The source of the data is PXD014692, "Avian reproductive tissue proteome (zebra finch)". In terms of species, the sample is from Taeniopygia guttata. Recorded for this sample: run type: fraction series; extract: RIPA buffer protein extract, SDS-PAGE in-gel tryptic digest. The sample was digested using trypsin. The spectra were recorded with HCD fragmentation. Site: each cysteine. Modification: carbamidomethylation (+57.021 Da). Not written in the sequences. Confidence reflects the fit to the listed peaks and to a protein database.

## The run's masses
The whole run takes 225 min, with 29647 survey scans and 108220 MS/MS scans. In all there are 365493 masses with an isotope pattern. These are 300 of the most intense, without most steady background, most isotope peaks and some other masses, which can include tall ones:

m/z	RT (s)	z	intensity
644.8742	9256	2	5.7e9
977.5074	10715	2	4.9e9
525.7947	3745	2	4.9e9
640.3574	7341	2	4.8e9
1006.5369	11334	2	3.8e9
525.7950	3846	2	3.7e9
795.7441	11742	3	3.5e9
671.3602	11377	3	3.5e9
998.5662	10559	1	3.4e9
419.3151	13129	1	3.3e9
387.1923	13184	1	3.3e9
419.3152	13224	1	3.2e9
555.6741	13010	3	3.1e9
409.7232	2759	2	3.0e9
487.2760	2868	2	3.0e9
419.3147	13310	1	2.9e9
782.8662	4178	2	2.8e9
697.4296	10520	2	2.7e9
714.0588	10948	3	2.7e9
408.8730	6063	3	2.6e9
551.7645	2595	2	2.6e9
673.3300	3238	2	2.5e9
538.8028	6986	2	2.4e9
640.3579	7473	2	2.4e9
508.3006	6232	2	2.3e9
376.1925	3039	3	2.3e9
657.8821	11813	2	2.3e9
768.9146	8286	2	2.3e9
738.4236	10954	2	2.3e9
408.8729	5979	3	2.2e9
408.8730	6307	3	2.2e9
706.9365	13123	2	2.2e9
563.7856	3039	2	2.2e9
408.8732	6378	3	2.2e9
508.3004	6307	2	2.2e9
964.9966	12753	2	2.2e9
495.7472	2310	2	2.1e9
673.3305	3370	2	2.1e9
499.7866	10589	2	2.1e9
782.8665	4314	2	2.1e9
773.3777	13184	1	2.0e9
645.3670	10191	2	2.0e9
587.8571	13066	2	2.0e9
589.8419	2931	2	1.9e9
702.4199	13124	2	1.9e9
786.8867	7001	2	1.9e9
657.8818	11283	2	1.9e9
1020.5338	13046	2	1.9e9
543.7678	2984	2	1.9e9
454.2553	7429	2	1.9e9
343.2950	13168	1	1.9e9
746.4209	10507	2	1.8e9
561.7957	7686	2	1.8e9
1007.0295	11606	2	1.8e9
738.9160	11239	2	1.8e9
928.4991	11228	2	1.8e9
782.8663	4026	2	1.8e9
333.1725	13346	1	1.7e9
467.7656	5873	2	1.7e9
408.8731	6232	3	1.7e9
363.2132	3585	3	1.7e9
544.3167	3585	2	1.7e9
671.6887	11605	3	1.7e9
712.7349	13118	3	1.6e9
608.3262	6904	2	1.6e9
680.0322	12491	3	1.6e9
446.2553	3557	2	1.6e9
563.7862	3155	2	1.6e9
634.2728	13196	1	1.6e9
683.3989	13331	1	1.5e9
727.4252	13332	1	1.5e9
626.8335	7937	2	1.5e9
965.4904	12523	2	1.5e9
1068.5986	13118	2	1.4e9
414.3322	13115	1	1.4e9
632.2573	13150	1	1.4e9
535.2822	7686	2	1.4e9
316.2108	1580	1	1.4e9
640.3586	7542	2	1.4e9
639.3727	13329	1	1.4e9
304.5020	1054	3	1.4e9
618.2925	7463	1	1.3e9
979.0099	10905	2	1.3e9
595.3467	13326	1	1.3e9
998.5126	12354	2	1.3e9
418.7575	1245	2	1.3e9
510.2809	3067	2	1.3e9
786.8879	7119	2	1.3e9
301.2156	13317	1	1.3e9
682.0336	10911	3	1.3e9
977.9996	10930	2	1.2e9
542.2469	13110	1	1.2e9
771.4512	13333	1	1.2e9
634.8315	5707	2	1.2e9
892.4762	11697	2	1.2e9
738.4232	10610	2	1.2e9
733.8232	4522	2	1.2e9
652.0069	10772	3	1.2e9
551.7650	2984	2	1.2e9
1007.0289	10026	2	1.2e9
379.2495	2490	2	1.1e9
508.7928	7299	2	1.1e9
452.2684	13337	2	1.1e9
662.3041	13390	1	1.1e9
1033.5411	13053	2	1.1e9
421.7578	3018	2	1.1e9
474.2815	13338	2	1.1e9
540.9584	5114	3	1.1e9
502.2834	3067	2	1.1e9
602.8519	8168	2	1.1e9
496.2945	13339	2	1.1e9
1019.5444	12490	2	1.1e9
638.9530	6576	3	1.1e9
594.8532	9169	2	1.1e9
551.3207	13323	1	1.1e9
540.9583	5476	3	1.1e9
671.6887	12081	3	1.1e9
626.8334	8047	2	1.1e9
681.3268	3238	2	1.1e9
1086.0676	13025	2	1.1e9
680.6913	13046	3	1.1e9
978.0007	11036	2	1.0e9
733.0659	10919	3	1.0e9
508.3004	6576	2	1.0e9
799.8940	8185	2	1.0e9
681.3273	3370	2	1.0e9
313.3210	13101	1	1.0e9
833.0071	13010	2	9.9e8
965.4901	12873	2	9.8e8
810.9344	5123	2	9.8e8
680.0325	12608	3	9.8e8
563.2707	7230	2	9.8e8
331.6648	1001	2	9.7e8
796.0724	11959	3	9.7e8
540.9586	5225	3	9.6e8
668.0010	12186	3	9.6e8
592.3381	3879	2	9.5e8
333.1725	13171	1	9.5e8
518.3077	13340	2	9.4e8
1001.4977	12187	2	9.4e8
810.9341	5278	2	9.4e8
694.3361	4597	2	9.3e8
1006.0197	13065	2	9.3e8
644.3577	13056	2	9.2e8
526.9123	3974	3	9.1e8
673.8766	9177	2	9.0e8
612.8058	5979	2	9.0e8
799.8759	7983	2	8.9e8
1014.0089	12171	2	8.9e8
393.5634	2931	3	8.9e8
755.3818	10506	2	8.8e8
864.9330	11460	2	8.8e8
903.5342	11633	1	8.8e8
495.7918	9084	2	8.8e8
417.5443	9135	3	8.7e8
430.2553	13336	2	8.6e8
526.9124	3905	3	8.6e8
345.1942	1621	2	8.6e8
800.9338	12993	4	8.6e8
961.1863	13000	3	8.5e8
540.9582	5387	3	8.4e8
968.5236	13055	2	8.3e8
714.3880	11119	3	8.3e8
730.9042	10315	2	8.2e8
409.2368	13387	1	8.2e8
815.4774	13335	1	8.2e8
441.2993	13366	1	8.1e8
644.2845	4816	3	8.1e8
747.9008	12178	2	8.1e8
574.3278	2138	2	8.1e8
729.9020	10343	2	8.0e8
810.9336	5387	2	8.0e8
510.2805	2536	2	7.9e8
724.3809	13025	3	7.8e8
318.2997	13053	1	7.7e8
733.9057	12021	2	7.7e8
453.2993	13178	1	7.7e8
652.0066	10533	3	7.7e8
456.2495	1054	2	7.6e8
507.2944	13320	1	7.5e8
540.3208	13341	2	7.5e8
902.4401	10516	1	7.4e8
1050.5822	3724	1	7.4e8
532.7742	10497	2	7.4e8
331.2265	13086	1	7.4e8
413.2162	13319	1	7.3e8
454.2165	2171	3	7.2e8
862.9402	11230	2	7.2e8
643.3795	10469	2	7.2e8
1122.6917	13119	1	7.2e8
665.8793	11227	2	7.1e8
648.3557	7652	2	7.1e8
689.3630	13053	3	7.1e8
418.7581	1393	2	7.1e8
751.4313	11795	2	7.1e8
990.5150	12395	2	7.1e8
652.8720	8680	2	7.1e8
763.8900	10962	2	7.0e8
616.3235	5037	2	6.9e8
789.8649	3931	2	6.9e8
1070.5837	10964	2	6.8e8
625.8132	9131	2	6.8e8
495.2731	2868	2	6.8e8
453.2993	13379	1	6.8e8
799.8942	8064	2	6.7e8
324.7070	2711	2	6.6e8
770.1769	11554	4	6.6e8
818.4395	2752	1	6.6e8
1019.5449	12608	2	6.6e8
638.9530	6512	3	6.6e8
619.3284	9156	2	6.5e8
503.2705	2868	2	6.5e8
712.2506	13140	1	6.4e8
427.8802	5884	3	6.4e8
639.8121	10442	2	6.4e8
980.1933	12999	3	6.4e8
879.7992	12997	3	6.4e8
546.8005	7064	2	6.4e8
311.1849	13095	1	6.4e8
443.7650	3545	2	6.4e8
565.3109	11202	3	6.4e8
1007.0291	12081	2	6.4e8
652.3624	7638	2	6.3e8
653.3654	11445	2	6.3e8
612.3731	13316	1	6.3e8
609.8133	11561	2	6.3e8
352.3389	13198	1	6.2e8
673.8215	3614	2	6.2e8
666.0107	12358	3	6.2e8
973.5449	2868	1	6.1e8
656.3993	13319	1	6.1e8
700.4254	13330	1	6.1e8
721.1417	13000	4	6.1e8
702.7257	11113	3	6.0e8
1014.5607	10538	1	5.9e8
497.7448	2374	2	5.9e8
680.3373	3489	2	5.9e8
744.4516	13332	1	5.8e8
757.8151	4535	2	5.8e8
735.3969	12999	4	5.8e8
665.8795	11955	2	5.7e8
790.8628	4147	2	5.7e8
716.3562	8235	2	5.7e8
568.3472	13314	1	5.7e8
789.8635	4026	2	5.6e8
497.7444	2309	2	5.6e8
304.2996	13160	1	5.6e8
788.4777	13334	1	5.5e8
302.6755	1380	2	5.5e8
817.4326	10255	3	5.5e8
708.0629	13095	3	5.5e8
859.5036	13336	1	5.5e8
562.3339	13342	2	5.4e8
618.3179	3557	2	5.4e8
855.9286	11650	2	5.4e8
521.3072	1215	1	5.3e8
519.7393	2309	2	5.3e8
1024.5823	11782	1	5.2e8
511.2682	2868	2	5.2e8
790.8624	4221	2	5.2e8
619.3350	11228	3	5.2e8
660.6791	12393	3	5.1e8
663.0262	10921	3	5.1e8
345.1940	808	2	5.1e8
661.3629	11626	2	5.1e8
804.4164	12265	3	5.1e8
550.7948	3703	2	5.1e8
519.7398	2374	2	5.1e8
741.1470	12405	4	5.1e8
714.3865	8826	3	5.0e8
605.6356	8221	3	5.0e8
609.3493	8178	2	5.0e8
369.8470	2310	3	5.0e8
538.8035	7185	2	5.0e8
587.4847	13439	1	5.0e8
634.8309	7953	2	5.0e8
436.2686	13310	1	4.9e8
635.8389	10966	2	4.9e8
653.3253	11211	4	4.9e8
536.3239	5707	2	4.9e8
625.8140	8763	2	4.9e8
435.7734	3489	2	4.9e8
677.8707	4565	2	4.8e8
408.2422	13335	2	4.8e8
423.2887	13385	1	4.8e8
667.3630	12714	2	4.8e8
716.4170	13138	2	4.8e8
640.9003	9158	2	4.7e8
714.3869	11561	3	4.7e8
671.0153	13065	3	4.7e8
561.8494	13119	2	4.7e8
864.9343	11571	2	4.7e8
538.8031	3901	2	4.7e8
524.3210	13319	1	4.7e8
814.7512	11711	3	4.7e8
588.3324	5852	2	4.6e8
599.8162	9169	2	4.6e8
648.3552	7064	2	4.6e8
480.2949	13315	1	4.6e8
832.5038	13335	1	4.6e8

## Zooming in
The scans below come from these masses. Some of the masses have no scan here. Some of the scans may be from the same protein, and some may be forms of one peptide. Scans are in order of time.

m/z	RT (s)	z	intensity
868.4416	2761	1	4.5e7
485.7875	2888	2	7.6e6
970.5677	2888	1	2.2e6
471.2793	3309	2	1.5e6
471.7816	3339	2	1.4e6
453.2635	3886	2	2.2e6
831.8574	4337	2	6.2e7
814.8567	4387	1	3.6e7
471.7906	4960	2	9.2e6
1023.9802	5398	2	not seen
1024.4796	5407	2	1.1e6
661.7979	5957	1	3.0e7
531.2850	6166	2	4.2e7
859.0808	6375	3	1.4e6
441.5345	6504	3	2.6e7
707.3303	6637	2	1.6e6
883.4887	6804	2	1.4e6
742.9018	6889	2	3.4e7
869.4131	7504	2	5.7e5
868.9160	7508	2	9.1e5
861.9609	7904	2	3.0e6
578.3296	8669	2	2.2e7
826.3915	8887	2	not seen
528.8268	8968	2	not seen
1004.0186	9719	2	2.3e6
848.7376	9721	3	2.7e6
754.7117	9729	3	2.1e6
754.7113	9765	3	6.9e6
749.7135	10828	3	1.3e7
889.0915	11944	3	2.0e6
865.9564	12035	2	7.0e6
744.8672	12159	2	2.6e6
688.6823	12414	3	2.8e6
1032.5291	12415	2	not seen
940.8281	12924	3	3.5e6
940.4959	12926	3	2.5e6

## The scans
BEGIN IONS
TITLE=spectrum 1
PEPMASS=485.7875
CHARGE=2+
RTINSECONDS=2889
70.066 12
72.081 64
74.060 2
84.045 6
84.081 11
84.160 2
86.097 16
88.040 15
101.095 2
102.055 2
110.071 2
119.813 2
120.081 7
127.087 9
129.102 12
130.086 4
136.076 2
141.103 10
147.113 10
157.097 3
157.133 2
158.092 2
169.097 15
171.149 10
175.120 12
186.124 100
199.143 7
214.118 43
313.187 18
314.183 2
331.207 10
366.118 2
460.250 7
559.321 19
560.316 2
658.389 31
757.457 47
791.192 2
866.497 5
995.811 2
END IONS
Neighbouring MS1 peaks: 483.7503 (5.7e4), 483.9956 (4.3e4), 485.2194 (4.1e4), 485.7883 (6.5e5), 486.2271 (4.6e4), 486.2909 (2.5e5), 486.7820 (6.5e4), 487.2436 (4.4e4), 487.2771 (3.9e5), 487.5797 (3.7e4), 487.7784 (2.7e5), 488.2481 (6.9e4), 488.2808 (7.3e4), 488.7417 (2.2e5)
Interpretation: NVVVVEGVR (prob. 99%)
From: Trifunctional enzyme subunit beta, mitochondrial (A0A674H5Z2)
Peak identities: 175.12 -> y1; 331.21 -> y3; 460.25 -> y4; 559.32 -> y5; 658.39 -> y6; 757.46 -> y7; 214.12 -> b2; 313.19 -> b3; 158.09 -> y1-NH3; 314.18 -> y3-NH3; 186.12 -> a2; 129.10 -> int GV-CO; 157.10 -> int GV; 171.15 -> int VV-CO; 199.14 -> int VV; 72.08 -> immonium V; 84.05 -> immonium E-H2O; 102.06 -> immonium E

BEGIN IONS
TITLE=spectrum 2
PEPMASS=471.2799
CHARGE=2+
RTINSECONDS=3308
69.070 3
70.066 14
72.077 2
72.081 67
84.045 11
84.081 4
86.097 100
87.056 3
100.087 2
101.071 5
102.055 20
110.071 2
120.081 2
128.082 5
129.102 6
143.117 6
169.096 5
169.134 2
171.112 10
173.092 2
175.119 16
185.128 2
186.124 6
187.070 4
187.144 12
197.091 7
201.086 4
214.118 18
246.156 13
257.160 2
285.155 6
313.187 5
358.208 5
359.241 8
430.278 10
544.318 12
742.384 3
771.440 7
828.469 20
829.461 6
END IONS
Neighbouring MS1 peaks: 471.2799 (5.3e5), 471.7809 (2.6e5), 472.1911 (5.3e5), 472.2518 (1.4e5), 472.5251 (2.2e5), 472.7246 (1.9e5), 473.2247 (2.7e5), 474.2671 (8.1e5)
Interpretation: IGGGLGQALR (prob. 85%)
From: NADH dehydrogenase [ubiquinone] 1 alpha subcomplex subunit 2 (B5FZM2)
Peak identities: 175.12 -> y1; 359.24 -> y3; 544.32 -> y5; 771.44 -> y8; 828.47 -> y9; 171.11 -> b2; 285.16 -> b4; 143.12 -> a2; 257.16 -> a4; 185.13 -> int AL; 313.19 -> int QAL; 84.05 -> immonium Q-NH3; 86.10 -> immonium L/I; 101.07 -> immonium Q

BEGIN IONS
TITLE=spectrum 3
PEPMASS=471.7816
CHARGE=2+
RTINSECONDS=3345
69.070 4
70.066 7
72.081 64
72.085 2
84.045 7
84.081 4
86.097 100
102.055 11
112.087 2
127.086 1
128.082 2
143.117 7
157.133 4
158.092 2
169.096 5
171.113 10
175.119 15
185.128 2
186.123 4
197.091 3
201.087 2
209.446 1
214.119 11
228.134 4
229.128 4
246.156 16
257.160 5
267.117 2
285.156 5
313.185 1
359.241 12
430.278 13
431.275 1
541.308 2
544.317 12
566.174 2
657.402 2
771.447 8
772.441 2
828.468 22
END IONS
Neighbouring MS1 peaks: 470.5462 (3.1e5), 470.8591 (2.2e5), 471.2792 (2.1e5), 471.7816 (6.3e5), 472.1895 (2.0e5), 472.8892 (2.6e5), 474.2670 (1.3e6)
Interpretation: IGGGLGQALR picked at isotope +1 (prob. 98%)
From: NADH dehydrogenase [ubiquinone] 1 alpha subcomplex subunit 2 (B5FZM2)
Peak identities: 175.12 -> y1; 359.24 -> y3; 544.32 -> y5; 657.40 -> y6; 771.45 -> y8; 828.47 -> y9; 171.11 -> b2; 228.13 -> b3; 285.16 -> b4; 158.09 -> y1-NH3; 143.12 -> a2; 257.16 -> a4; 157.13 -> int AL-CO; 185.13 -> int AL; 313.19 -> int QAL; 84.05 -> immonium Q-NH3; 86.10 -> immonium L/I; 112.09 -> immonium R-NH3

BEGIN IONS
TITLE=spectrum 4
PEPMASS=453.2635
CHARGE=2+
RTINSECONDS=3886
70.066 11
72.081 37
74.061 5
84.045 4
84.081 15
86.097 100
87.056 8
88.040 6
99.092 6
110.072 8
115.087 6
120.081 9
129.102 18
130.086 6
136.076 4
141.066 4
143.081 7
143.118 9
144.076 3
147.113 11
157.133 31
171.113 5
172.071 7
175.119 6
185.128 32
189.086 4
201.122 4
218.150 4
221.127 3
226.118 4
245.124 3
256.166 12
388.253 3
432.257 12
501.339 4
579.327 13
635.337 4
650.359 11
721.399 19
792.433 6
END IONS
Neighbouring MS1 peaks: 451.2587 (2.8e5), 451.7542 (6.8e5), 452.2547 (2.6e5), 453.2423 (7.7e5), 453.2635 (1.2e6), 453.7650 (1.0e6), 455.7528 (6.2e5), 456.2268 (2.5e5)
Interpretation: LAAAFGISR (prob. 99%)
From: Trifunctional enzyme subunit beta, mitochondrial (A0A674H5Z2)
Peak identities: 175.12 -> y1; 432.26 -> y4; 579.33 -> y5; 650.36 -> y6; 721.40 -> y7; 792.43 -> y8; 185.13 -> b2; 256.17 -> b3; 245.12 -> y2-NH3; 157.13 -> a2; 115.09 -> int AA-CO; 143.08 -> int AA; 143.12 -> int GI-CO; 171.11 -> int GI; 201.12 -> int IS; 86.10 -> immonium L/I; 120.08 -> immonium F

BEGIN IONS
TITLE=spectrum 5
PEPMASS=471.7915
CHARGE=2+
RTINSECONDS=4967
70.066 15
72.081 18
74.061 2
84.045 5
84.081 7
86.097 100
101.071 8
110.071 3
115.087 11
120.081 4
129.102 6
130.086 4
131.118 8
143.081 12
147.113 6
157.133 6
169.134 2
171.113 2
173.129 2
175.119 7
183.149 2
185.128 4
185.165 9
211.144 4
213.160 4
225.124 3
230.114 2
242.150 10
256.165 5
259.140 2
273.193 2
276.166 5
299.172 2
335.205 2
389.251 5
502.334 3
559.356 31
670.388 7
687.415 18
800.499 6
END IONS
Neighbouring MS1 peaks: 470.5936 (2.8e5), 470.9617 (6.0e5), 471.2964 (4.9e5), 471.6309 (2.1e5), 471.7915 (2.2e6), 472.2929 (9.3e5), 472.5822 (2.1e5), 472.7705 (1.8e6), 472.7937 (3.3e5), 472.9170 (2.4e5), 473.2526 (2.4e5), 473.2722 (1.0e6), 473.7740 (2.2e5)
Interpretation: AALQGLLTR (prob. 99%)
From: Trifunctional enzyme subunit beta, mitochondrial (A0A674H5Z2)
Peak identities: 175.12 -> y1; 276.17 -> y2; 389.25 -> y3; 502.33 -> y4; 559.36 -> y5; 687.42 -> y6; 800.50 -> y7; 143.08 -> b2; 256.17 -> b3; 259.14 -> y2-NH3; 670.39 -> y6-NH3; 335.21 -> y6-H2O²⁺; 115.09 -> a2; 157.13 -> int AL-CO; 171.11 -> int GL; 185.13 -> int AL; 242.15 -> int LQ; 299.17 -> int LQG; 74.06 -> immonium T; 84.05 -> immonium Q-NH3; 86.10 -> immonium L/I; 101.07 -> immonium Q

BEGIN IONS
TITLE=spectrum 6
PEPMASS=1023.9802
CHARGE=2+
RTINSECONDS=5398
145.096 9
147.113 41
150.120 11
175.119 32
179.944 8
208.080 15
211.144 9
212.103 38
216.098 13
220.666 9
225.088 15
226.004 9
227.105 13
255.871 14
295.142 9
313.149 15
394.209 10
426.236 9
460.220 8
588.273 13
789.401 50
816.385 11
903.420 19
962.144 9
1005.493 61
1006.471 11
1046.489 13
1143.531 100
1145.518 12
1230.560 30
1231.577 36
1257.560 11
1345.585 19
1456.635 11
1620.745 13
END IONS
Interpretation: IPSQFQDSPPCPTDESIK picked at isotope +1 (prob. 90%)
From: Heme-binding protein 1 (HEBP1, A0A674HK34)
Peak identities: 147.11 -> y1; 789.40 -> y7; 1046.49 -> y9; 1143.53 -> y10; 1230.56 -> y11; 1345.59 -> y12; 1620.75 -> y14; 211.14 -> b2; 426.24 -> b4; 816.39 -> b7; 903.42 -> b8; 1257.56 -> b11; 1456.64 -> y13-NH3; 216.10 -> int SQ; 295.14 -> int PSQ-H2O; 313.15 -> int PSQ; 460.22 -> int PSQF

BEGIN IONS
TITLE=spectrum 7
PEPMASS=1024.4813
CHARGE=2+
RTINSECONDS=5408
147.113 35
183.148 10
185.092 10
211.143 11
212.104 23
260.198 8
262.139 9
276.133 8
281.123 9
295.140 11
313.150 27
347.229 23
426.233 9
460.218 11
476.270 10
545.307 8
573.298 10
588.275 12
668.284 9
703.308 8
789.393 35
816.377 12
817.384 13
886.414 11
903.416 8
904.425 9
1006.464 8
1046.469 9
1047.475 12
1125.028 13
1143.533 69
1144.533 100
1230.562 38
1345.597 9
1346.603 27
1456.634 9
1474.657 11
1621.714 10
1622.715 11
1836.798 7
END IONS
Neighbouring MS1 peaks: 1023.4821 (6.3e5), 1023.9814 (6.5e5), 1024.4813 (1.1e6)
Interpretation: IPSQFQDSPPCPTDESIK picked at isotope +2 (prob. 99%)
From: Heme-binding protein 1 (HEBP1, A0A674HK34)
Peak identities: 147.11 -> y1; 260.20 -> y2; 347.23 -> y3; 476.27 -> y4; 789.39 -> y7; 1046.47 -> y9; 1143.53 -> y10; 1230.56 -> y11; 1345.60 -> y12; 211.14 -> b2; 426.23 -> b4; 573.30 -> b5; 816.38 -> b7; 903.42 -> b8; 1456.63 -> y13-NH3; 183.15 -> a2; 545.31 -> a5; 185.09 -> int PS; 276.13 -> int QF; 295.14 -> int PSQ-H2O; 313.15 -> int PSQ; 460.22 -> int PSQF; 588.28 -> int PSQFQ; 817.38 -> b7 13C; 904.43 -> b8 13C; 1047.48 -> y9 13C; 1144.53 -> y10 13C; 1346.60 -> y12 13C

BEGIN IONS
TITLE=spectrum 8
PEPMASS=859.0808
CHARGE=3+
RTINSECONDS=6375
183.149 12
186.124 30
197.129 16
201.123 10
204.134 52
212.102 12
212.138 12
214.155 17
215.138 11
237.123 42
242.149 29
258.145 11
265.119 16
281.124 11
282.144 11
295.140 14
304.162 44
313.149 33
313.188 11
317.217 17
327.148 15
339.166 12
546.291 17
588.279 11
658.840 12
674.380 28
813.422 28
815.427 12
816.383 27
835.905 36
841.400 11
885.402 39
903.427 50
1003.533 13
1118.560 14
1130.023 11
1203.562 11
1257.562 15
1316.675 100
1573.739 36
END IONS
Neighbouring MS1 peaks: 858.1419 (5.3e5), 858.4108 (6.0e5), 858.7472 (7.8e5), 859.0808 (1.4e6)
Interpretation: IPSQFQDSPPCPTDESIKIEER picked at isotope +2 (prob. 90%)
From: Heme-binding protein 1 (HEBP1, A0A674HK34)
Peak identities: 304.16 -> y2; 546.29 -> y4; 674.38 -> y5; 1003.53 -> y8; 1118.56 -> y9; 1316.68 -> y11; 658.84 -> y11²⁺; 1573.74 -> y13; 835.91 -> y14²⁺; 816.38 -> b7; 903.43 -> b8; 1257.56 -> b11; 1130.02 -> y19-NH3²⁺; 885.40 -> b8-H2O; 183.15 -> a2; 201.12 -> int SI; 282.14 -> int SPP; 295.14 -> int PSQ-H2O; 313.15 -> int PSQ; 588.28 -> int PSQFQ

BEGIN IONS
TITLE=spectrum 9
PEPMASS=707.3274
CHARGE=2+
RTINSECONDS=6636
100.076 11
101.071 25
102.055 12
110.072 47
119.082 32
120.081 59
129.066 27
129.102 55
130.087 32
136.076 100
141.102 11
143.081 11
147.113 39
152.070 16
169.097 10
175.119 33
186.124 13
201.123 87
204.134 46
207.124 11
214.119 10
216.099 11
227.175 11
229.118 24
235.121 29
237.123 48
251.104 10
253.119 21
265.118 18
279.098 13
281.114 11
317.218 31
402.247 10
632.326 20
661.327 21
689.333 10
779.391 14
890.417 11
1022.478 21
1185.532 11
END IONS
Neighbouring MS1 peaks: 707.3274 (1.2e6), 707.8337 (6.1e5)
Interpretation: DIYDQFGEEGLK (prob. 98%)
From: DnaJ heat shock protein family (Hsp40) member B4 (DNAJB4, H0Z8X4)
Peak identities: 147.11 -> y1; 317.22 -> y3; 632.33 -> y6; 779.39 -> y7; 1022.48 -> y9; 1185.53 -> y10; 229.12 -> b2; 129.10 -> y1-H2O; 130.09 -> y1-NH3; 890.42 -> y8-NH3; 201.12 -> a2; 251.10 -> int YD-CO; 279.10 -> int YD; 101.07 -> immonium Q; 102.06 -> immonium E; 120.08 -> immonium F; 136.08 -> immonium Y

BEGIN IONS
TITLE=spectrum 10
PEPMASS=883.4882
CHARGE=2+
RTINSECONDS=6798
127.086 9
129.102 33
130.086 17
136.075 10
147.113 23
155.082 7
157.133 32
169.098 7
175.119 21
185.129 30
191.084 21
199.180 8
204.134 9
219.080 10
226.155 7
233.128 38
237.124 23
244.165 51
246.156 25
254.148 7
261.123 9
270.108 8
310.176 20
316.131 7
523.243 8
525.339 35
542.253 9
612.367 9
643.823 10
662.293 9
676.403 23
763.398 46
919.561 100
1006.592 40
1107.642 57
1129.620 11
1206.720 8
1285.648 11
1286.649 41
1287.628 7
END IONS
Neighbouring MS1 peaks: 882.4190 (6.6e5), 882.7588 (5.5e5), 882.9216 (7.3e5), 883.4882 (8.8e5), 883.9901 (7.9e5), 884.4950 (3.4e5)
Interpretation: ALSSGGSVTSPPLSPALPK (prob. 99%)
From: GRB10 interacting GYF protein 2 (GIGYF2, A0A674HM93)
Peak identities: 147.11 -> y1; 244.17 -> y2; 525.34 -> y5; 612.37 -> y6; 919.56 -> y9; 1006.59 -> y10; 1107.64 -> y11; 185.13 -> b2; 129.10 -> y1-H2O; 130.09 -> y1-NH3; 226.16 -> y2-H2O; 254.15 -> b3-H2O; 542.25 -> b7-H2O; 157.13 -> a2; 169.10 -> int PA

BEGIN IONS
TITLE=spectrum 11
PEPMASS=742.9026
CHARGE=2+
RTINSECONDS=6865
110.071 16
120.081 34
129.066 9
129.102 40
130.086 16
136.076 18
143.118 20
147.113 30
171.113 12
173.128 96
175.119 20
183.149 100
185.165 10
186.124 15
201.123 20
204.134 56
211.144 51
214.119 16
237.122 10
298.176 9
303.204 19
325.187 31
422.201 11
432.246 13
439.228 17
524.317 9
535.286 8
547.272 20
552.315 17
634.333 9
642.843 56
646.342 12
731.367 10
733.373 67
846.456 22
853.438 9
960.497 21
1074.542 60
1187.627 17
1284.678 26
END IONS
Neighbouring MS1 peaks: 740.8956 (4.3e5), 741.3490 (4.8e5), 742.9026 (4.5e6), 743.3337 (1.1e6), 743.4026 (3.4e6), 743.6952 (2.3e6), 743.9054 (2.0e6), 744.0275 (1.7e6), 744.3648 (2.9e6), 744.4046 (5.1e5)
Interpretation: SIPLNNLSVDEVGK (prob. 99%)
From: NADH dehydrogenase [ubiquinone] 1 alpha subcomplex subunit 2 (B5FZM2)
Peak identities: 147.11 -> y1; 204.13 -> y2; 303.20 -> y3; 432.25 -> y4; 547.27 -> y5; 646.34 -> y6; 733.37 -> y7; 846.46 -> y8; 960.50 -> y9; 1074.54 -> y10; 1187.63 -> y11; 1284.68 -> y12; 642.84 -> y12²⁺; 201.12 -> b2; 298.18 -> b3; 129.10 -> y1-H2O; 130.09 -> y1-NH3; 186.12 -> y2-H2O; 634.33 -> y12-NH3²⁺; 173.13 -> a2; 183.15 -> int IP-CO; 211.14 -> int IP; 325.19 -> int PLN; 439.23 -> int PLNN; 552.32 -> int PLNNL

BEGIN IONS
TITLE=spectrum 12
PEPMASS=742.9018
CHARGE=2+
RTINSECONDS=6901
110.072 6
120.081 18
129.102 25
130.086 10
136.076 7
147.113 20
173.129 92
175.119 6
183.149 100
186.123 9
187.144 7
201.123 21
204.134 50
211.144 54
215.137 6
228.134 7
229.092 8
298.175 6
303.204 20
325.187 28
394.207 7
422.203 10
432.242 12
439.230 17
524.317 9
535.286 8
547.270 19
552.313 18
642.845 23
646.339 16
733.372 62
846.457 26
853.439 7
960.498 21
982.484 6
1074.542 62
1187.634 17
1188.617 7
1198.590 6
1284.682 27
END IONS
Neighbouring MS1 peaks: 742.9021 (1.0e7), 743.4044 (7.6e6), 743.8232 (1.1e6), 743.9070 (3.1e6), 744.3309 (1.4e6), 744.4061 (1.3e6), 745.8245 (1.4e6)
Same precursor as scan 11. The peaks in common include scan 11's y6, y7, y8, y9, y10, y11, y12 and y12²⁺.
Interpretation: SIPLNNLSVDEVGK (prob. 99%)
From: NADH dehydrogenase [ubiquinone] 1 alpha subcomplex subunit 2 (B5FZM2)
Peak identities: 147.11 -> y1; 204.13 -> y2; 303.20 -> y3; 432.24 -> y4; 547.27 -> y5; 646.34 -> y6; 733.37 -> y7; 846.46 -> y8; 960.50 -> y9; 1074.54 -> y10; 1187.63 -> y11; 1284.68 -> y12; 642.85 -> y12²⁺; 201.12 -> b2; 298.18 -> b3; 129.10 -> y1-H2O; 130.09 -> y1-NH3; 186.12 -> y2-H2O; 173.13 -> a2; 183.15 -> int IP-CO; 211.14 -> int IP; 228.13 -> int LN; 229.09 -> int NN; 325.19 -> int PLN; 439.23 -> int PLNN; 552.31 -> int PLNNL

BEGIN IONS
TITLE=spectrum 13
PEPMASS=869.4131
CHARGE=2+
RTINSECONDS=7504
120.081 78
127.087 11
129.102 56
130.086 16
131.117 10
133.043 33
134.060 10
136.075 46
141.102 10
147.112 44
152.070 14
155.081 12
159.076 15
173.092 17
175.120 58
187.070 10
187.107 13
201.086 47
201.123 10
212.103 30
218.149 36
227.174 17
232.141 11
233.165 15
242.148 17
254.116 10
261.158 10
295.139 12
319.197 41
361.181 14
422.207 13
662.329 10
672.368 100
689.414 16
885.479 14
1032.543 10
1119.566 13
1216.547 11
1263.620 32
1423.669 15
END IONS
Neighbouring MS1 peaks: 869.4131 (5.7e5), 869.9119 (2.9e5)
Interpretation: EALCGSSFNVPTIEGR picked at isotope +1 (prob. 99%)
From: DnaJ heat shock protein family (Hsp40) member B4 (DNAJB4, H0Z8X4)
Peak identities: 175.12 -> y1; 232.14 -> y2; 361.18 -> y3; 672.37 -> y6; 885.48 -> y8; 1032.54 -> y9; 1119.57 -> y10; 1263.62 -> y12; 1423.67 -> y13; 201.09 -> b2; 173.09 -> a2; 159.08 -> int EG-CO; 187.07 -> int EG; 120.08 -> immonium F; 133.04 -> immonium C(cam)

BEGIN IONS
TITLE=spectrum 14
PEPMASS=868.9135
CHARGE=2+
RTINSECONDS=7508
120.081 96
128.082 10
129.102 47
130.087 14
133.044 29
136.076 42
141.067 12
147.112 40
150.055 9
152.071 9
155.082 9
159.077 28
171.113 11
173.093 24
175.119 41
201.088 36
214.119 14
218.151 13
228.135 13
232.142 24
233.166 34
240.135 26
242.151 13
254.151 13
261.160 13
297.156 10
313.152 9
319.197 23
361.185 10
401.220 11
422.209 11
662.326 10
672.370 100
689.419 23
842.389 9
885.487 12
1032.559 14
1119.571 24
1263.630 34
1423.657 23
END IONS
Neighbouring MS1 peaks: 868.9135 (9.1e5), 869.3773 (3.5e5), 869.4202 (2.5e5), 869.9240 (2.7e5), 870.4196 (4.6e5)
Interpretation: EALCGSSFNVPTIEGR (prob. 99%)
From: DnaJ heat shock protein family (Hsp40) member B4 (DNAJB4, H0Z8X4)
Peak identities: 175.12 -> y1; 232.14 -> y2; 361.19 -> y3; 672.37 -> y6; 885.49 -> y8; 1032.56 -> y9; 1119.57 -> y10; 1263.63 -> y12; 1423.66 -> y13; 201.09 -> b2; 173.09 -> a2; 214.12 -> int NV; 120.08 -> immonium F; 133.04 -> immonium C(cam)

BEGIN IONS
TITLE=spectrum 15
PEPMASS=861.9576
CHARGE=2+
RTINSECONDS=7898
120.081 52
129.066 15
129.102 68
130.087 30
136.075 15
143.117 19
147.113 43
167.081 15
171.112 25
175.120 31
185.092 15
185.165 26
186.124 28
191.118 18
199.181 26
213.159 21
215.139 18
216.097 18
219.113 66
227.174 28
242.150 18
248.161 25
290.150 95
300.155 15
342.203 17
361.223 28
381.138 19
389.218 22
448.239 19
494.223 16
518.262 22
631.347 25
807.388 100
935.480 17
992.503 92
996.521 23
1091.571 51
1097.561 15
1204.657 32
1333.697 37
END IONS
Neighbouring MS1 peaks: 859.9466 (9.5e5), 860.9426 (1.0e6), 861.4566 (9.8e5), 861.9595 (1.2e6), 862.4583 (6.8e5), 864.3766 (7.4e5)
Interpretation: FAAVELVGKPFDEATK picked at isotope +1 (prob. 99%)
From: Heme-binding protein 1 (HEBP1, A0A674HK34)
Peak identities: 147.11 -> y1; 248.16 -> y2; 448.24 -> y4; 807.39 -> y7; 935.48 -> y8; 992.50 -> y9; 1091.57 -> y10; 1204.66 -> y11; 1333.70 -> y12; 219.11 -> b2; 290.15 -> b3; 389.22 -> b4; 518.26 -> b5; 631.35 -> b6; 129.10 -> y1-H2O; 130.09 -> y1-NH3; 191.12 -> a2; 361.22 -> a4; 143.12 -> int AV-CO; 171.11 -> int AV; 185.17 -> int LV-CO; 186.12 -> int GK; 213.16 -> int LV; 242.15 -> int AAV; 300.16 -> int AVE; 342.20 -> int VEL; 120.08 -> immonium F

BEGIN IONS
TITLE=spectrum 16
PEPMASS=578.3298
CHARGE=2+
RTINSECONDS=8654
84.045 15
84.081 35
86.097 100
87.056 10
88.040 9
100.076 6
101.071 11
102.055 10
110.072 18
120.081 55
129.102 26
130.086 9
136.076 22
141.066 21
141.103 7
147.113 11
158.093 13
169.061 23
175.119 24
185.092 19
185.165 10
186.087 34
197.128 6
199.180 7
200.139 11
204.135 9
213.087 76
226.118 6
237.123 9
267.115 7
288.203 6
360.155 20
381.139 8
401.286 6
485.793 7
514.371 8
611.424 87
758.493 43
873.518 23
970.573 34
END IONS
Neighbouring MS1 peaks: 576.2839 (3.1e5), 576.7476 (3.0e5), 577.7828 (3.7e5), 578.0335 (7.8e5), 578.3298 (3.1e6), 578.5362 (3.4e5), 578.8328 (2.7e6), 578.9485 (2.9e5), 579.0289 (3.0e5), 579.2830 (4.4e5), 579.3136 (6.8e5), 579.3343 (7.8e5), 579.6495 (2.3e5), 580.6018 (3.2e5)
Interpretation: ANPDFPILIR (prob. 99%)
From: NADH dehydrogenase [ubiquinone] 1 alpha subcomplex subunit 2 (B5FZM2)
Peak identities: 175.12 -> y1; 288.20 -> y2; 401.29 -> y3; 514.37 -> y4; 611.42 -> y5; 758.49 -> y6; 873.52 -> y7; 970.57 -> y8; 485.79 -> y8²⁺; 186.09 -> b2; 169.06 -> b2-NH3; 381.14 -> b4-NH3; 158.09 -> a2; 185.09 -> int PD-CO; 213.09 -> int PD; 360.16 -> int PDF; 86.10 -> immonium L/I; 87.06 -> immonium N; 88.04 -> immonium D; 120.08 -> immonium F

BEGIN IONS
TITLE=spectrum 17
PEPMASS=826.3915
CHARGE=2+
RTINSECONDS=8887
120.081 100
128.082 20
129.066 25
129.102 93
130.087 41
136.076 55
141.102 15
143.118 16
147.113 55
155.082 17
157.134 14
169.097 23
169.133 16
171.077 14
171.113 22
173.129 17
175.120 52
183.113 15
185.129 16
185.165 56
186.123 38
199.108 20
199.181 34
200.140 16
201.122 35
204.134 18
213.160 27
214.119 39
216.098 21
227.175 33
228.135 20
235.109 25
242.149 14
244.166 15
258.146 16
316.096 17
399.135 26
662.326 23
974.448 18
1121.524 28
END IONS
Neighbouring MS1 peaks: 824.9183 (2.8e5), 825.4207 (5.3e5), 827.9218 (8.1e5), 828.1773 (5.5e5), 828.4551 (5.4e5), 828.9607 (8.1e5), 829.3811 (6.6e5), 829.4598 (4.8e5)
Interpretation: QGMTIYSTQFGGYAK (prob. 60%); else SQQSSGRTSASEEIGK (prob. 5%)
From: Heme-binding protein 1 (HEBP1, A0A674HK34), if the peptide is right
Peak identities (top candidate): 147.11 -> y1; 1121.52 -> y10; 129.10 -> y1-H2O; 130.09 -> y1-NH3; 200.14 -> y2-H2O; 201.12 -> y2-NH3; 120.08 -> immonium F; 136.08 -> immonium Y

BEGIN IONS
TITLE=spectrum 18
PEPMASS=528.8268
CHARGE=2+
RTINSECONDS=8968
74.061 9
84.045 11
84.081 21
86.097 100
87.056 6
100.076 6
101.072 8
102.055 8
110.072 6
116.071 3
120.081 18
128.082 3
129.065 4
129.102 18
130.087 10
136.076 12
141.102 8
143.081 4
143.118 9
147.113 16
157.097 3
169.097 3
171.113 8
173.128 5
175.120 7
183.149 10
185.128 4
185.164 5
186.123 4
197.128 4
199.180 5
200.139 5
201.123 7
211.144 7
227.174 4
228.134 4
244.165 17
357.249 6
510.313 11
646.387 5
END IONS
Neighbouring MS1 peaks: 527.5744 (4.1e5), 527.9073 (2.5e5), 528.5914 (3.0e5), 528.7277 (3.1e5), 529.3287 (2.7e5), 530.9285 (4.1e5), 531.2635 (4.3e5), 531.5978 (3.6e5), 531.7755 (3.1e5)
Interpretation: ISPLAFAPLK (prob. 90%)
From: Decorin (DCN, H0ZCY7)
Peak identities: 147.11 -> y1; 357.25 -> y3; 646.39 -> y6; 201.12 -> b2; 129.10 -> y1-H2O; 130.09 -> y1-NH3; 173.13 -> a2; 141.10 -> int AP-CO; 169.10 -> int AP; 183.15 -> int PL-CO; 185.13 -> int LA; 211.14 -> int PL; 84.08 -> immonium K-NH3; 86.10 -> immonium L/I; 120.08 -> immonium F

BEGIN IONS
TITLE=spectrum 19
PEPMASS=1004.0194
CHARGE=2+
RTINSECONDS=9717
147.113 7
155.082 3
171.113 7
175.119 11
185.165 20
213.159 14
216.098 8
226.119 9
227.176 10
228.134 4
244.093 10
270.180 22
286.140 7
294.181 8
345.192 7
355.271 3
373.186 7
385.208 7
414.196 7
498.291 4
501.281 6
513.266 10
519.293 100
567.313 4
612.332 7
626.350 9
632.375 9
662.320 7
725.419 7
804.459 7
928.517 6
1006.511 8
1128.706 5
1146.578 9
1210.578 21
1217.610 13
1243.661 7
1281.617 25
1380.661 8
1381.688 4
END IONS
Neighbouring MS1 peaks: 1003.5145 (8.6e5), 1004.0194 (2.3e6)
Interpretation: IVGLDQVAGM(ox)SDTALPGAFK picked at isotope +1 (prob. 99%)
From: Myosin-9 (MYH9, H0ZKL6)
Peak identities: 147.11 -> y1; 294.18 -> y2; 519.29 -> y5; 632.38 -> y6; 804.46 -> y8; 1006.51 -> y10; 1210.58 -> y12; 1281.62 -> y13; 213.16 -> b2; 270.18 -> b3; 498.29 -> b5; 626.35 -> b6; 725.42 -> b7; 1146.58 -> y12-CH4SO; 1217.61 -> y13-CH4SO; 185.17 -> a2; 155.08 -> int PG; 171.11 -> int GL; 216.10 -> int DQ-CO; 226.12 -> int PGA; 228.13 -> int QV; 244.09 -> int DQ; 286.14 -> int GLD; 373.19 -> int PGAF; 385.21 -> int VGLD; 414.20 -> int GLDQ

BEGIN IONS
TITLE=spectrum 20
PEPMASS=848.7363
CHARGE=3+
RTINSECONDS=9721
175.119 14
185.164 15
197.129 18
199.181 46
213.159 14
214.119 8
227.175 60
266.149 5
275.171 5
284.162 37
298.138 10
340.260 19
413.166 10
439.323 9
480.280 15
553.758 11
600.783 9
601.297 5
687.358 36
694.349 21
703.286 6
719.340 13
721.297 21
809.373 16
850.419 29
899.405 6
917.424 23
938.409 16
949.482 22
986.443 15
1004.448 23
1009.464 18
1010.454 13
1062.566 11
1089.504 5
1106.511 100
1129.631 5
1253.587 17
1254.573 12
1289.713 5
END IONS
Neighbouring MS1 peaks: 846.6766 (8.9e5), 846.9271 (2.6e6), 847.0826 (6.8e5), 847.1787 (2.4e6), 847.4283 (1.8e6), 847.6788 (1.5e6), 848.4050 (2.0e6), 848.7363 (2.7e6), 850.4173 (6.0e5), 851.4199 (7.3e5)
Interpretation: GVGMGM(ox)TAPVSITAFPAEDGSFQQK picked at isotope +2 (prob. 55%); else GVGM(ox)GMTAPVSITAFPAEDGSFQQK picked at isotope +2 (prob. 35%)
From: Heme-binding protein 1 (HEBP1, A0A674HK34)
Peak identities (top candidate): 275.17 -> y2; 694.35 -> y6; 809.37 -> y7; 938.41 -> y8; 1009.46 -> y9; 1106.51 -> y10; 553.76 -> y10²⁺; 1253.59 -> y11; 214.12 -> b3; 721.30 -> b8; 917.42 -> b10; 1004.45 -> b11; 1089.50 -> y10-NH3; 703.29 -> b8-H2O; 899.41 -> b10-H2O; 986.44 -> b11-H2O; 197.13 -> int PV; 266.15 -> int PVS-H2O; 284.16 -> int PVS; 298.14 -> int PAE; 413.17 -> int PAED

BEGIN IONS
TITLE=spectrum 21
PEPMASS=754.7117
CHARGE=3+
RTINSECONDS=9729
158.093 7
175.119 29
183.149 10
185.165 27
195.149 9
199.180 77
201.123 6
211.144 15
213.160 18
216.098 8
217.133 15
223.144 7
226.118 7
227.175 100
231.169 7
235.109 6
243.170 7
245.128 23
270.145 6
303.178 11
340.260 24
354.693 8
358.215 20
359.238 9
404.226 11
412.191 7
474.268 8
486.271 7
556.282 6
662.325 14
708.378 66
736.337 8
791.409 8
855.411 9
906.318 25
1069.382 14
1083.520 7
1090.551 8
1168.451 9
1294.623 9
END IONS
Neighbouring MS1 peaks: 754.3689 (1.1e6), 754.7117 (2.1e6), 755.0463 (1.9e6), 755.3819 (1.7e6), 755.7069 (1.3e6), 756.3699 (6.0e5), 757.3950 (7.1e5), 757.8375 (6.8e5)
Interpretation: IPFLQSGTTYADLM(ox)PHDLAR (prob. 90%)
From: Trifunctional enzyme subunit beta, mitochondrial (A0A674H5Z2)
Peak identities: 175.12 -> y1; 359.24 -> y3; 474.27 -> y4; 708.38 -> y6; 354.69 -> y6²⁺; 855.41 -> y7; 1083.52 -> y9; 211.14 -> b2; 358.22 -> b3; 1294.62 -> b12; 158.09 -> y1-NH3; 1090.55 -> b10-H2O; 183.15 -> a2; 486.27 -> int PFLQ

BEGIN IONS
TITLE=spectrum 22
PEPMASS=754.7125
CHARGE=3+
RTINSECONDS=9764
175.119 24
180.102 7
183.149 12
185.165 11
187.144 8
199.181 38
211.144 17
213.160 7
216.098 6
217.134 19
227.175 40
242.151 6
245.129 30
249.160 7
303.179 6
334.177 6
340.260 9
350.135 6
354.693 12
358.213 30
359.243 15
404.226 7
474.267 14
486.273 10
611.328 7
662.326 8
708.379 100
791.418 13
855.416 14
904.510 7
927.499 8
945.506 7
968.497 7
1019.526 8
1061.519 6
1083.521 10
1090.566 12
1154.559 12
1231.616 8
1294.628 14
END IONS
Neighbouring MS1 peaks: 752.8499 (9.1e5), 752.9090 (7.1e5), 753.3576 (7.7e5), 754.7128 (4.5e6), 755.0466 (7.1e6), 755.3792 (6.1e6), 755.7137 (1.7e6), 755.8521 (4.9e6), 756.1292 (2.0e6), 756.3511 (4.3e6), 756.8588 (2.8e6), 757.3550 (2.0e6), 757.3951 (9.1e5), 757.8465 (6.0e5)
Same precursor as scan 21. Recurring here: scan 21's b12, y1, y3, y4, y6, y6²⁺, y7 and y9.
Interpretation: IPFLQSGTTYADLM(ox)PHDLAR (prob. 99%)
From: Trifunctional enzyme subunit beta, mitochondrial (A0A674H5Z2)
Peak identities: 175.12 -> y1; 359.24 -> y3; 474.27 -> y4; 611.33 -> y5; 708.38 -> y6; 354.69 -> y6²⁺; 855.42 -> y7; 968.50 -> y8; 1083.52 -> y9; 1154.56 -> y10; 211.14 -> b2; 358.21 -> b3; 945.51 -> b9; 1294.63 -> b12; 791.42 -> y7-CH4SO; 1019.53 -> y9-CH4SO; 927.50 -> b9-H2O; 1090.57 -> b10-H2O; 183.15 -> a2; 216.10 -> int QS; 217.13 -> int PF-CO; 242.15 -> int LQ; 245.13 -> int PF; 350.14 -> int YAD; 486.27 -> int PFLQ

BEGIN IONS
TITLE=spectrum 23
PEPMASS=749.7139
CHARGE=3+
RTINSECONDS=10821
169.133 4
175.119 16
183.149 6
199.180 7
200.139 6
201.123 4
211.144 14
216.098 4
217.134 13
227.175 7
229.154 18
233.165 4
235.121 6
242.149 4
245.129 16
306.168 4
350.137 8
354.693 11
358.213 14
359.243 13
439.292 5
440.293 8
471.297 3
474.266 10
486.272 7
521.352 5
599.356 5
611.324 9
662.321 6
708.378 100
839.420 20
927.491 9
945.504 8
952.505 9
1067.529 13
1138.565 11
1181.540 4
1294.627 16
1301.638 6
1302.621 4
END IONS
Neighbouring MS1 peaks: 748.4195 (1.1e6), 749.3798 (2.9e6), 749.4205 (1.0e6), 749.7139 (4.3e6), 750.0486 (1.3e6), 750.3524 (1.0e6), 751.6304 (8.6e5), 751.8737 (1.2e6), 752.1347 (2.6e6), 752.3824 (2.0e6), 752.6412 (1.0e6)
Interpretation: IPFLQSGTTYADLMPHDLAR picked at isotope +1 (prob. 99%)
From: Trifunctional enzyme subunit beta, mitochondrial (A0A674H5Z2)
Peak identities: 175.12 -> y1; 359.24 -> y3; 474.27 -> y4; 611.32 -> y5; 306.17 -> y5²⁺; 708.38 -> y6; 354.69 -> y6²⁺; 839.42 -> y7; 952.51 -> y8; 1067.53 -> y9; 1138.57 -> y10; 1301.64 -> y11; 211.14 -> b2; 358.21 -> b3; 471.30 -> b4; 599.36 -> b5; 945.50 -> b9; 1294.63 -> b12; 927.49 -> b9-H2O; 183.15 -> a2; 216.10 -> int QS; 217.13 -> int PF-CO; 235.12 -> int PH; 242.15 -> int LQ; 245.13 -> int PF; 350.14 -> int YAD; 486.27 -> int PFLQ

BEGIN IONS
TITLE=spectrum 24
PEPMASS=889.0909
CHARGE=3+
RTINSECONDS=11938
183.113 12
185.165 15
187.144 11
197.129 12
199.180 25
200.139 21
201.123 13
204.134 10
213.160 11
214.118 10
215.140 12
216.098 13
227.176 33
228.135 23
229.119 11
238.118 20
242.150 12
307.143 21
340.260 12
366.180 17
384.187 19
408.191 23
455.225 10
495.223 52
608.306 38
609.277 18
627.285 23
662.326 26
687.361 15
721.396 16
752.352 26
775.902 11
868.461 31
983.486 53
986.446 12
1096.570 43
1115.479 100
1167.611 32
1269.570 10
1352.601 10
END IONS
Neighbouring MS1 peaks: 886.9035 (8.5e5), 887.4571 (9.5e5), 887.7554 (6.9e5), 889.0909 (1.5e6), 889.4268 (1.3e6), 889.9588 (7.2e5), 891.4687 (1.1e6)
Interpretation: SGPFTHPDFEPGTQALDFLLSTCK (prob. 99%)
From: NEDD8-activating enzyme E1 catalytic subunit (UBA3, H1A1K4)
Peak identities: 307.14 -> y2; 408.19 -> y3; 495.22 -> y4; 608.31 -> y5; 721.40 -> y6; 868.46 -> y7; 983.49 -> y8; 1096.57 -> y9; 1167.61 -> y10; 775.90 -> y14²⁺; 627.29 -> b6; 986.45 -> b9; 1115.48 -> b10; 1269.57 -> b12; 609.28 -> b6-H2O; 1352.60 -> b13-H2O; 214.12 -> a3; 183.11 -> int LS-H2O; 199.18 -> int LL-CO; 201.12 -> int LS; 227.18 -> int LL; 229.12 -> int LD; 384.19 -> int PGTQ; 455.23 -> int PGTQA

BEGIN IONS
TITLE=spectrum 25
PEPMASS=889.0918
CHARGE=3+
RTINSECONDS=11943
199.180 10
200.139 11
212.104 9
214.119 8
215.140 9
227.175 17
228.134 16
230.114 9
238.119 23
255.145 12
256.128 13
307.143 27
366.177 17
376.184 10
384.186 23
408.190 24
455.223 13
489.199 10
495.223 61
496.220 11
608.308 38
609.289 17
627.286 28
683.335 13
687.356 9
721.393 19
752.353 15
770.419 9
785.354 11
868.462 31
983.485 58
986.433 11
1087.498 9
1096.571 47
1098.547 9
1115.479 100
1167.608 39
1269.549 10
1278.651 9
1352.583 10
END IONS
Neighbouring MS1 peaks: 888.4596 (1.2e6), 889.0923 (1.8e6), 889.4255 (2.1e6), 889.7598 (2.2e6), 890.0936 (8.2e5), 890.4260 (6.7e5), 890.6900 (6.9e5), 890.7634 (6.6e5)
Same precursor as scan 24 and at about the same time. Shared peaks include scan 24's y3, y4, y5, y6, y7, y8, y9 and y10.
Interpretation: SGPFTHPDFEPGTQALDFLLSTCK (prob. 99%)
From: NEDD8-activating enzyme E1 catalytic subunit (UBA3, H1A1K4)
Peak identities: 307.14 -> y2; 408.19 -> y3; 495.22 -> y4; 608.31 -> y5; 721.39 -> y6; 868.46 -> y7; 983.49 -> y8; 1096.57 -> y9; 1167.61 -> y10; 627.29 -> b6; 986.43 -> b9; 1115.48 -> b10; 1269.55 -> b12; 785.35 -> b15²⁺; 1352.58 -> b13-H2O; 214.12 -> a3; 199.18 -> int LL-CO; 212.10 -> int TQ-H2O; 227.18 -> int LL; 230.11 -> int TQ; 238.12 -> int PGT-H2O; 256.13 -> int PGT; 376.18 -> int LDF; 384.19 -> int PGTQ; 455.22 -> int PGTQA; 489.20 -> int PDFE

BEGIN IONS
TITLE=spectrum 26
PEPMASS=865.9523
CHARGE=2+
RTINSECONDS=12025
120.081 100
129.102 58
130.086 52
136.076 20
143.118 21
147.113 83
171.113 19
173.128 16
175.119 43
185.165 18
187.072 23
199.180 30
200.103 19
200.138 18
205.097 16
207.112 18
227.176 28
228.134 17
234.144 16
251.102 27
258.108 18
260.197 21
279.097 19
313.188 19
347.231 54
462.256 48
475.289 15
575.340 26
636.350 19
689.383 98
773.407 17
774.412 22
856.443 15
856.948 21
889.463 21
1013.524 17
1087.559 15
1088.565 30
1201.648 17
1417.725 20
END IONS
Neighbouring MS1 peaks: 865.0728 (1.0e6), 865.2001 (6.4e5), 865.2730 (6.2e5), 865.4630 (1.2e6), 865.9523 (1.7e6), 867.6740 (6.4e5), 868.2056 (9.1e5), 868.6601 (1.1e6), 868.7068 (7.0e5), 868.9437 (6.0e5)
Interpretation: unassigned

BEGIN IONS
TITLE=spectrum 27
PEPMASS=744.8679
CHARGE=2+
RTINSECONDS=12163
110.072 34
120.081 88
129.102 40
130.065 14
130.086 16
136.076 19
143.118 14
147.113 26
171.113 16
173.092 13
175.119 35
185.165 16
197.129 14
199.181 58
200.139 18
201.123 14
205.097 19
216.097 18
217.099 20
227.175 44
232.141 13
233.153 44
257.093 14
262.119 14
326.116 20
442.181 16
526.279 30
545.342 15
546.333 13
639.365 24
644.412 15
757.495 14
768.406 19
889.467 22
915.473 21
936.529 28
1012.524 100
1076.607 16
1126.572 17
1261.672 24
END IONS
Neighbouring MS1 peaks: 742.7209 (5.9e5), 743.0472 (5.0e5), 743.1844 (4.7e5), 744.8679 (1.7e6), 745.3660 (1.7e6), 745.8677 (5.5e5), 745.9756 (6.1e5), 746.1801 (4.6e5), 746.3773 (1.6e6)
Interpretation: FGGTNPFEIFFGR (prob. 99%)
From: DnaJ heat shock protein family (Hsp40) member B4 (DNAJB4, H0Z8X4)
Peak identities: 175.12 -> y1; 232.14 -> y2; 526.28 -> y4; 639.37 -> y5; 768.41 -> y6; 915.47 -> y7; 1012.52 -> y8; 1126.57 -> y9; 205.10 -> b2; 262.12 -> b3; 216.10 -> int GGT; 120.08 -> immonium F

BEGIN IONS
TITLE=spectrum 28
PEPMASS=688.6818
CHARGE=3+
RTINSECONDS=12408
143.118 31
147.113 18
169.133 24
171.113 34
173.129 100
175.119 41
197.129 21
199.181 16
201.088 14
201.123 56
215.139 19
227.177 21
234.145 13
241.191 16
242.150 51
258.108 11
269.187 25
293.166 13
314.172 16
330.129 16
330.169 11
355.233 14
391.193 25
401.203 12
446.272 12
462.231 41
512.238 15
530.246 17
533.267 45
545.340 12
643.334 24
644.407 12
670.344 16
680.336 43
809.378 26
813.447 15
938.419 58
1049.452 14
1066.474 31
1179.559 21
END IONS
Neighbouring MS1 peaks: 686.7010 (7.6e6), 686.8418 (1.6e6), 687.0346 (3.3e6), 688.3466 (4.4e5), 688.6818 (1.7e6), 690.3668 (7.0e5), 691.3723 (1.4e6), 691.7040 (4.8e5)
Interpretation: SLEAEILQLQEEFAASER picked at isotope +1 (prob. 98%)
From: a variant or close relative of Myosin-9 (MYH9, H0ZKL6)
Peak identities: 175.12 -> y1; 391.19 -> y3; 462.23 -> y4; 533.27 -> y5; 680.34 -> y6; 809.38 -> y7; 938.42 -> y8; 1066.47 -> y9; 1179.56 -> y10; 201.12 -> b2; 330.17 -> b3; 401.20 -> b4; 530.25 -> b5; 643.33 -> b6; 1049.45 -> y9-NH3; 512.24 -> b5-H2O; 173.13 -> a2; 199.18 -> int IL-CO; 201.09 -> int EA; 227.18 -> int IL; 242.15 -> int LQ; 258.11 -> int QE; 314.17 -> int LEA; 330.13 -> int EAE; 355.23 -> int ILQ

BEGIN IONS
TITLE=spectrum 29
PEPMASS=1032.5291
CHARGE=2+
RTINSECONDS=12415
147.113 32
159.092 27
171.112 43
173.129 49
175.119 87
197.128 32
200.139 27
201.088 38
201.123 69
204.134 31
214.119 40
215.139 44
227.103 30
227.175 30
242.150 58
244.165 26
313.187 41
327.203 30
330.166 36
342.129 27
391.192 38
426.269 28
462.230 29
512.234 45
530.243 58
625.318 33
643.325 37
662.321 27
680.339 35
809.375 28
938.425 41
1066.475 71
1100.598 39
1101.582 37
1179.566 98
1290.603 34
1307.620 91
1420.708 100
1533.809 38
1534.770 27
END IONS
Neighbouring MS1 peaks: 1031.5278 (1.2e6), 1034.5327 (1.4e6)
Interpretation: SLEAEILQLQEEFAASER picked at isotope +1 (prob. 90%)
From: a variant or close relative of Myosin-9 (MYH9, H0ZKL6)
Peak identities: 175.12 -> y1; 391.19 -> y3; 462.23 -> y4; 680.34 -> y6; 809.38 -> y7; 938.43 -> y8; 1066.48 -> y9; 1179.57 -> y10; 1307.62 -> y11; 1420.71 -> y12; 1533.81 -> y13; 201.12 -> b2; 330.17 -> b3; 530.24 -> b5; 643.33 -> b6; 662.32 -> y6-H2O; 1290.60 -> y11-NH3; 512.23 -> b5-H2O; 625.32 -> b6-H2O; 173.13 -> a2; 201.09 -> int EA; 227.18 -> int IL; 242.15 -> int LQ

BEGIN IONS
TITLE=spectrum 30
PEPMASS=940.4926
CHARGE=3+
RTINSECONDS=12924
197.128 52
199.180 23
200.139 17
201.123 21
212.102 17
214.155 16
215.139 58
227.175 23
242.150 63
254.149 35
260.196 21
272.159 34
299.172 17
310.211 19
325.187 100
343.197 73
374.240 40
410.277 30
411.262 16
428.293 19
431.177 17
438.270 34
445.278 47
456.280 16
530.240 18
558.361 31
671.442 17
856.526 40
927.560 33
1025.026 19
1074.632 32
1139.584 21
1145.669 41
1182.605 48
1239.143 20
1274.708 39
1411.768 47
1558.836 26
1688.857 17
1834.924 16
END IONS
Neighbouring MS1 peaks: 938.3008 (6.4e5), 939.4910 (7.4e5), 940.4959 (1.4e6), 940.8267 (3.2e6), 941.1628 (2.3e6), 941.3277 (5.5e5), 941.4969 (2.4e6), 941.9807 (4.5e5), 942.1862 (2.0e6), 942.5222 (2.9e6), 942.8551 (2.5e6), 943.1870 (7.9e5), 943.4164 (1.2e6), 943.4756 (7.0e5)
Interpretation: AGLTLSDIDVFEFHEAFAGQILANLK (prob. 99%)
From: Trifunctional enzyme subunit beta, mitochondrial (A0A674H5Z2)
Peak identities: 260.20 -> y2; 374.24 -> y3; 445.28 -> y4; 558.36 -> y5; 671.44 -> y6; 856.53 -> y8; 927.56 -> y9; 1074.63 -> y10; 1145.67 -> y11; 1274.71 -> y12; 1411.77 -> y13; 1558.84 -> y14; 1025.03 -> y18²⁺; 1182.61 -> y21²⁺; 1239.14 -> y22²⁺; 242.15 -> b3; 343.20 -> b4; 456.28 -> b5; 325.19 -> b4-H2O; 438.27 -> b5-H2O; 214.16 -> a3; 197.13 -> int LT-H2O; 199.18 -> int IL-CO; 201.12 -> int LS; 215.14 -> int LT; 227.18 -> int IL; 254.15 -> int GLT-H2O; 272.16 -> int GLT; 299.17 -> int GQI; 431.18 -> int SDID

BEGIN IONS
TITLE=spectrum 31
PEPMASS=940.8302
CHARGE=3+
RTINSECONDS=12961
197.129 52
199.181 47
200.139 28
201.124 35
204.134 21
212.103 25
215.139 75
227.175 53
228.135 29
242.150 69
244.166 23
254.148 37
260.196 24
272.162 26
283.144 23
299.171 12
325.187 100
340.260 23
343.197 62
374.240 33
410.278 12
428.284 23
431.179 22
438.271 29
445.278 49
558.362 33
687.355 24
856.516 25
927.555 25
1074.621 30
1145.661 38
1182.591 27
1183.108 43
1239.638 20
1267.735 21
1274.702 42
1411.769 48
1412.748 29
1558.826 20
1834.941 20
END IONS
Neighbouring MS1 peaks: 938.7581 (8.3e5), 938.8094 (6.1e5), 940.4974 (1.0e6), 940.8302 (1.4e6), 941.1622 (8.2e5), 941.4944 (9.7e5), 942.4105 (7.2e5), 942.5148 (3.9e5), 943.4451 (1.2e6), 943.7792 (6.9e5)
Interpretation: AGLTLSDIDVFEFHEAFAGQILANLK picked at isotope +1 (prob. 99%)
From: Trifunctional enzyme subunit beta, mitochondrial (A0A674H5Z2)
Peak identities: 260.20 -> y2; 374.24 -> y3; 445.28 -> y4; 558.36 -> y5; 856.52 -> y8; 927.56 -> y9; 1074.62 -> y10; 1145.66 -> y11; 1274.70 -> y12; 1411.77 -> y13; 1558.83 -> y14; 1834.94 -> y16; 1182.59 -> y21²⁺; 242.15 -> b3; 343.20 -> b4; 325.19 -> b4-H2O; 438.27 -> b5-H2O; 197.13 -> int LT-H2O; 199.18 -> int IL-CO; 200.14 -> int NL-CO; 201.12 -> int LS; 215.14 -> int LT; 227.18 -> int IL; 228.14 -> int NL; 254.15 -> int GLT-H2O; 272.16 -> int GLT; 299.17 -> int GQI

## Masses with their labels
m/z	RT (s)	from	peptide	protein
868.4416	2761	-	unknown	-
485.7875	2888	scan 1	NVVVVEGVR	Trifunctional enzyme subunit beta, mitochondrial (A0A674H5Z2)
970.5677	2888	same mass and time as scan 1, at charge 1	NVVVVEGVR	Trifunctional enzyme subunit beta, mitochondrial (A0A674H5Z2)
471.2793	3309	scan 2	IGGGLGQALR	NADH dehydrogenase [ubiquinone] 1 alpha subcomplex subunit 2 (B5FZM2)
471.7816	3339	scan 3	IGGGLGQALR picked at isotope +1	NADH dehydrogenase [ubiquinone] 1 alpha subcomplex subunit 2 (B5FZM2)
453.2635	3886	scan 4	LAAAFGISR	Trifunctional enzyme subunit beta, mitochondrial (A0A674H5Z2)
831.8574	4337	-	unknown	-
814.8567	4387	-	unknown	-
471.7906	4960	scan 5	AALQGLLTR	Trifunctional enzyme subunit beta, mitochondrial (A0A674H5Z2)
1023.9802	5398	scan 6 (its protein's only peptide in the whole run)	IPSQFQDSPPCPTDESIK picked at isotope +1	HEBP1 (rests on one peptide)
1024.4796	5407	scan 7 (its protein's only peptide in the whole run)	IPSQFQDSPPCPTDESIK picked at isotope +2	HEBP1 (rests on one peptide)
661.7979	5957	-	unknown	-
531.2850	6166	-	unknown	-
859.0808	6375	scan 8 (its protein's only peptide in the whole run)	IPSQFQDSPPCPTDESIKIEER picked at isotope +2	HEBP1 (rests on one peptide)
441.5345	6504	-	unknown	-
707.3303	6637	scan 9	DIYDQFGEEGLK	DNAJB4
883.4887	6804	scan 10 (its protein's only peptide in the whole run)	ALSSGGSVTSPPLSPALPK	GIGYF2 (rests on one peptide)
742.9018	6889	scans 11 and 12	SIPLNNLSVDEVGK	NADH dehydrogenase [ubiquinone] 1 alpha subcomplex subunit 2 (B5FZM2)
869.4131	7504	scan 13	EALCGSSFNVPTIEGR picked at isotope +1	DNAJB4
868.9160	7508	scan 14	EALCGSSFNVPTIEGR	DNAJB4
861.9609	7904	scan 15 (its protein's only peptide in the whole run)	FAAVELVGKPFDEATK picked at isotope +1	HEBP1 (rests on one peptide)
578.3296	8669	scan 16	ANPDFPILIR	NADH dehydrogenase [ubiquinone] 1 alpha subcomplex subunit 2 (B5FZM2)
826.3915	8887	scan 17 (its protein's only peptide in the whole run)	QGMTIYSTQFGGYAK (uncertain)	HEBP1, if the peptide is right (rests on one peptide)
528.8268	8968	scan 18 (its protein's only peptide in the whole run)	ISPLAFAPLK	DCN (rests on one peptide)
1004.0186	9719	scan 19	IVGLDQVAGM(ox)SDTALPGAFK picked at isotope +1	MYH9
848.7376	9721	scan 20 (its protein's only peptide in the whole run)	GVGMGM(ox)TAPVSITAFPAEDGSFQQK picked at isotope +2 (site uncertain)	HEBP1 (rests on one peptide)
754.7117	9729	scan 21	IPFLQSGTTYADLM(ox)PHDLAR	Trifunctional enzyme subunit beta, mitochondrial (A0A674H5Z2)
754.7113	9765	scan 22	IPFLQSGTTYADLM(ox)PHDLAR	Trifunctional enzyme subunit beta, mitochondrial (A0A674H5Z2)
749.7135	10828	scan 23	IPFLQSGTTYADLMPHDLAR picked at isotope +1	Trifunctional enzyme subunit beta, mitochondrial (A0A674H5Z2)
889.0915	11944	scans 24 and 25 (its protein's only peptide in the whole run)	SGPFTHPDFEPGTQALDFLLSTCK	UBA3 (rests on one peptide)
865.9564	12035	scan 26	unknown	-
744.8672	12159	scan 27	FGGTNPFEIFFGR	DNAJB4
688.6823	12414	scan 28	SLEAEILQLQEEFAASER picked at isotope +1	a variant or close relative of MYH9
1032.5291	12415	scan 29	SLEAEILQLQEEFAASER picked at isotope +1	a variant or close relative of MYH9
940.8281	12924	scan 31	AGLTLSDIDVFEFHEAFAGQILANLK picked at isotope +1	Trifunctional enzyme subunit beta, mitochondrial (A0A674H5Z2)
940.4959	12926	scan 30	AGLTLSDIDVFEFHEAFAGQILANLK	Trifunctional enzyme subunit beta, mitochondrial (A0A674H5Z2)

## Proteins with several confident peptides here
- Scans 1, 4, 5, 21, 22, 23, 30 and 31: 5 peptides of Trifunctional enzyme subunit beta, mitochondrial (A0A674H5Z2). These scans cover residues 52-89, 229-237 and 365-390 of its 531 residues.
- Scans 2, 3, 11, 12 and 16: 3 peptides of NADH dehydrogenase [ubiquinone] 1 alpha subcomplex subunit 2 (B5FZM2). These scans cover residues 9-18, 48-57 and 77-90 of its 100 residues.
- Scans 6, 7, 8, 15 and 20: 4 peptides of Heme-binding protein 1 (HEBP1, A0A674HK34). These scans cover residues 126-141, 158-182 and 189-210 of its 274 residues. Scan 17 may belong here too.
- Scans 9, 13, 14 and 27: 3 peptides of DnaJ heat shock protein family (Hsp40) member B4 (DNAJB4, H0Z8X4). These scans cover residues 62-73, 102-114 and 262-277 of its 339 residues.
- Scans 19, 28 and 29: 2 peptides of Myosin-9 (MYH9, H0ZKL6) or of its close relatives.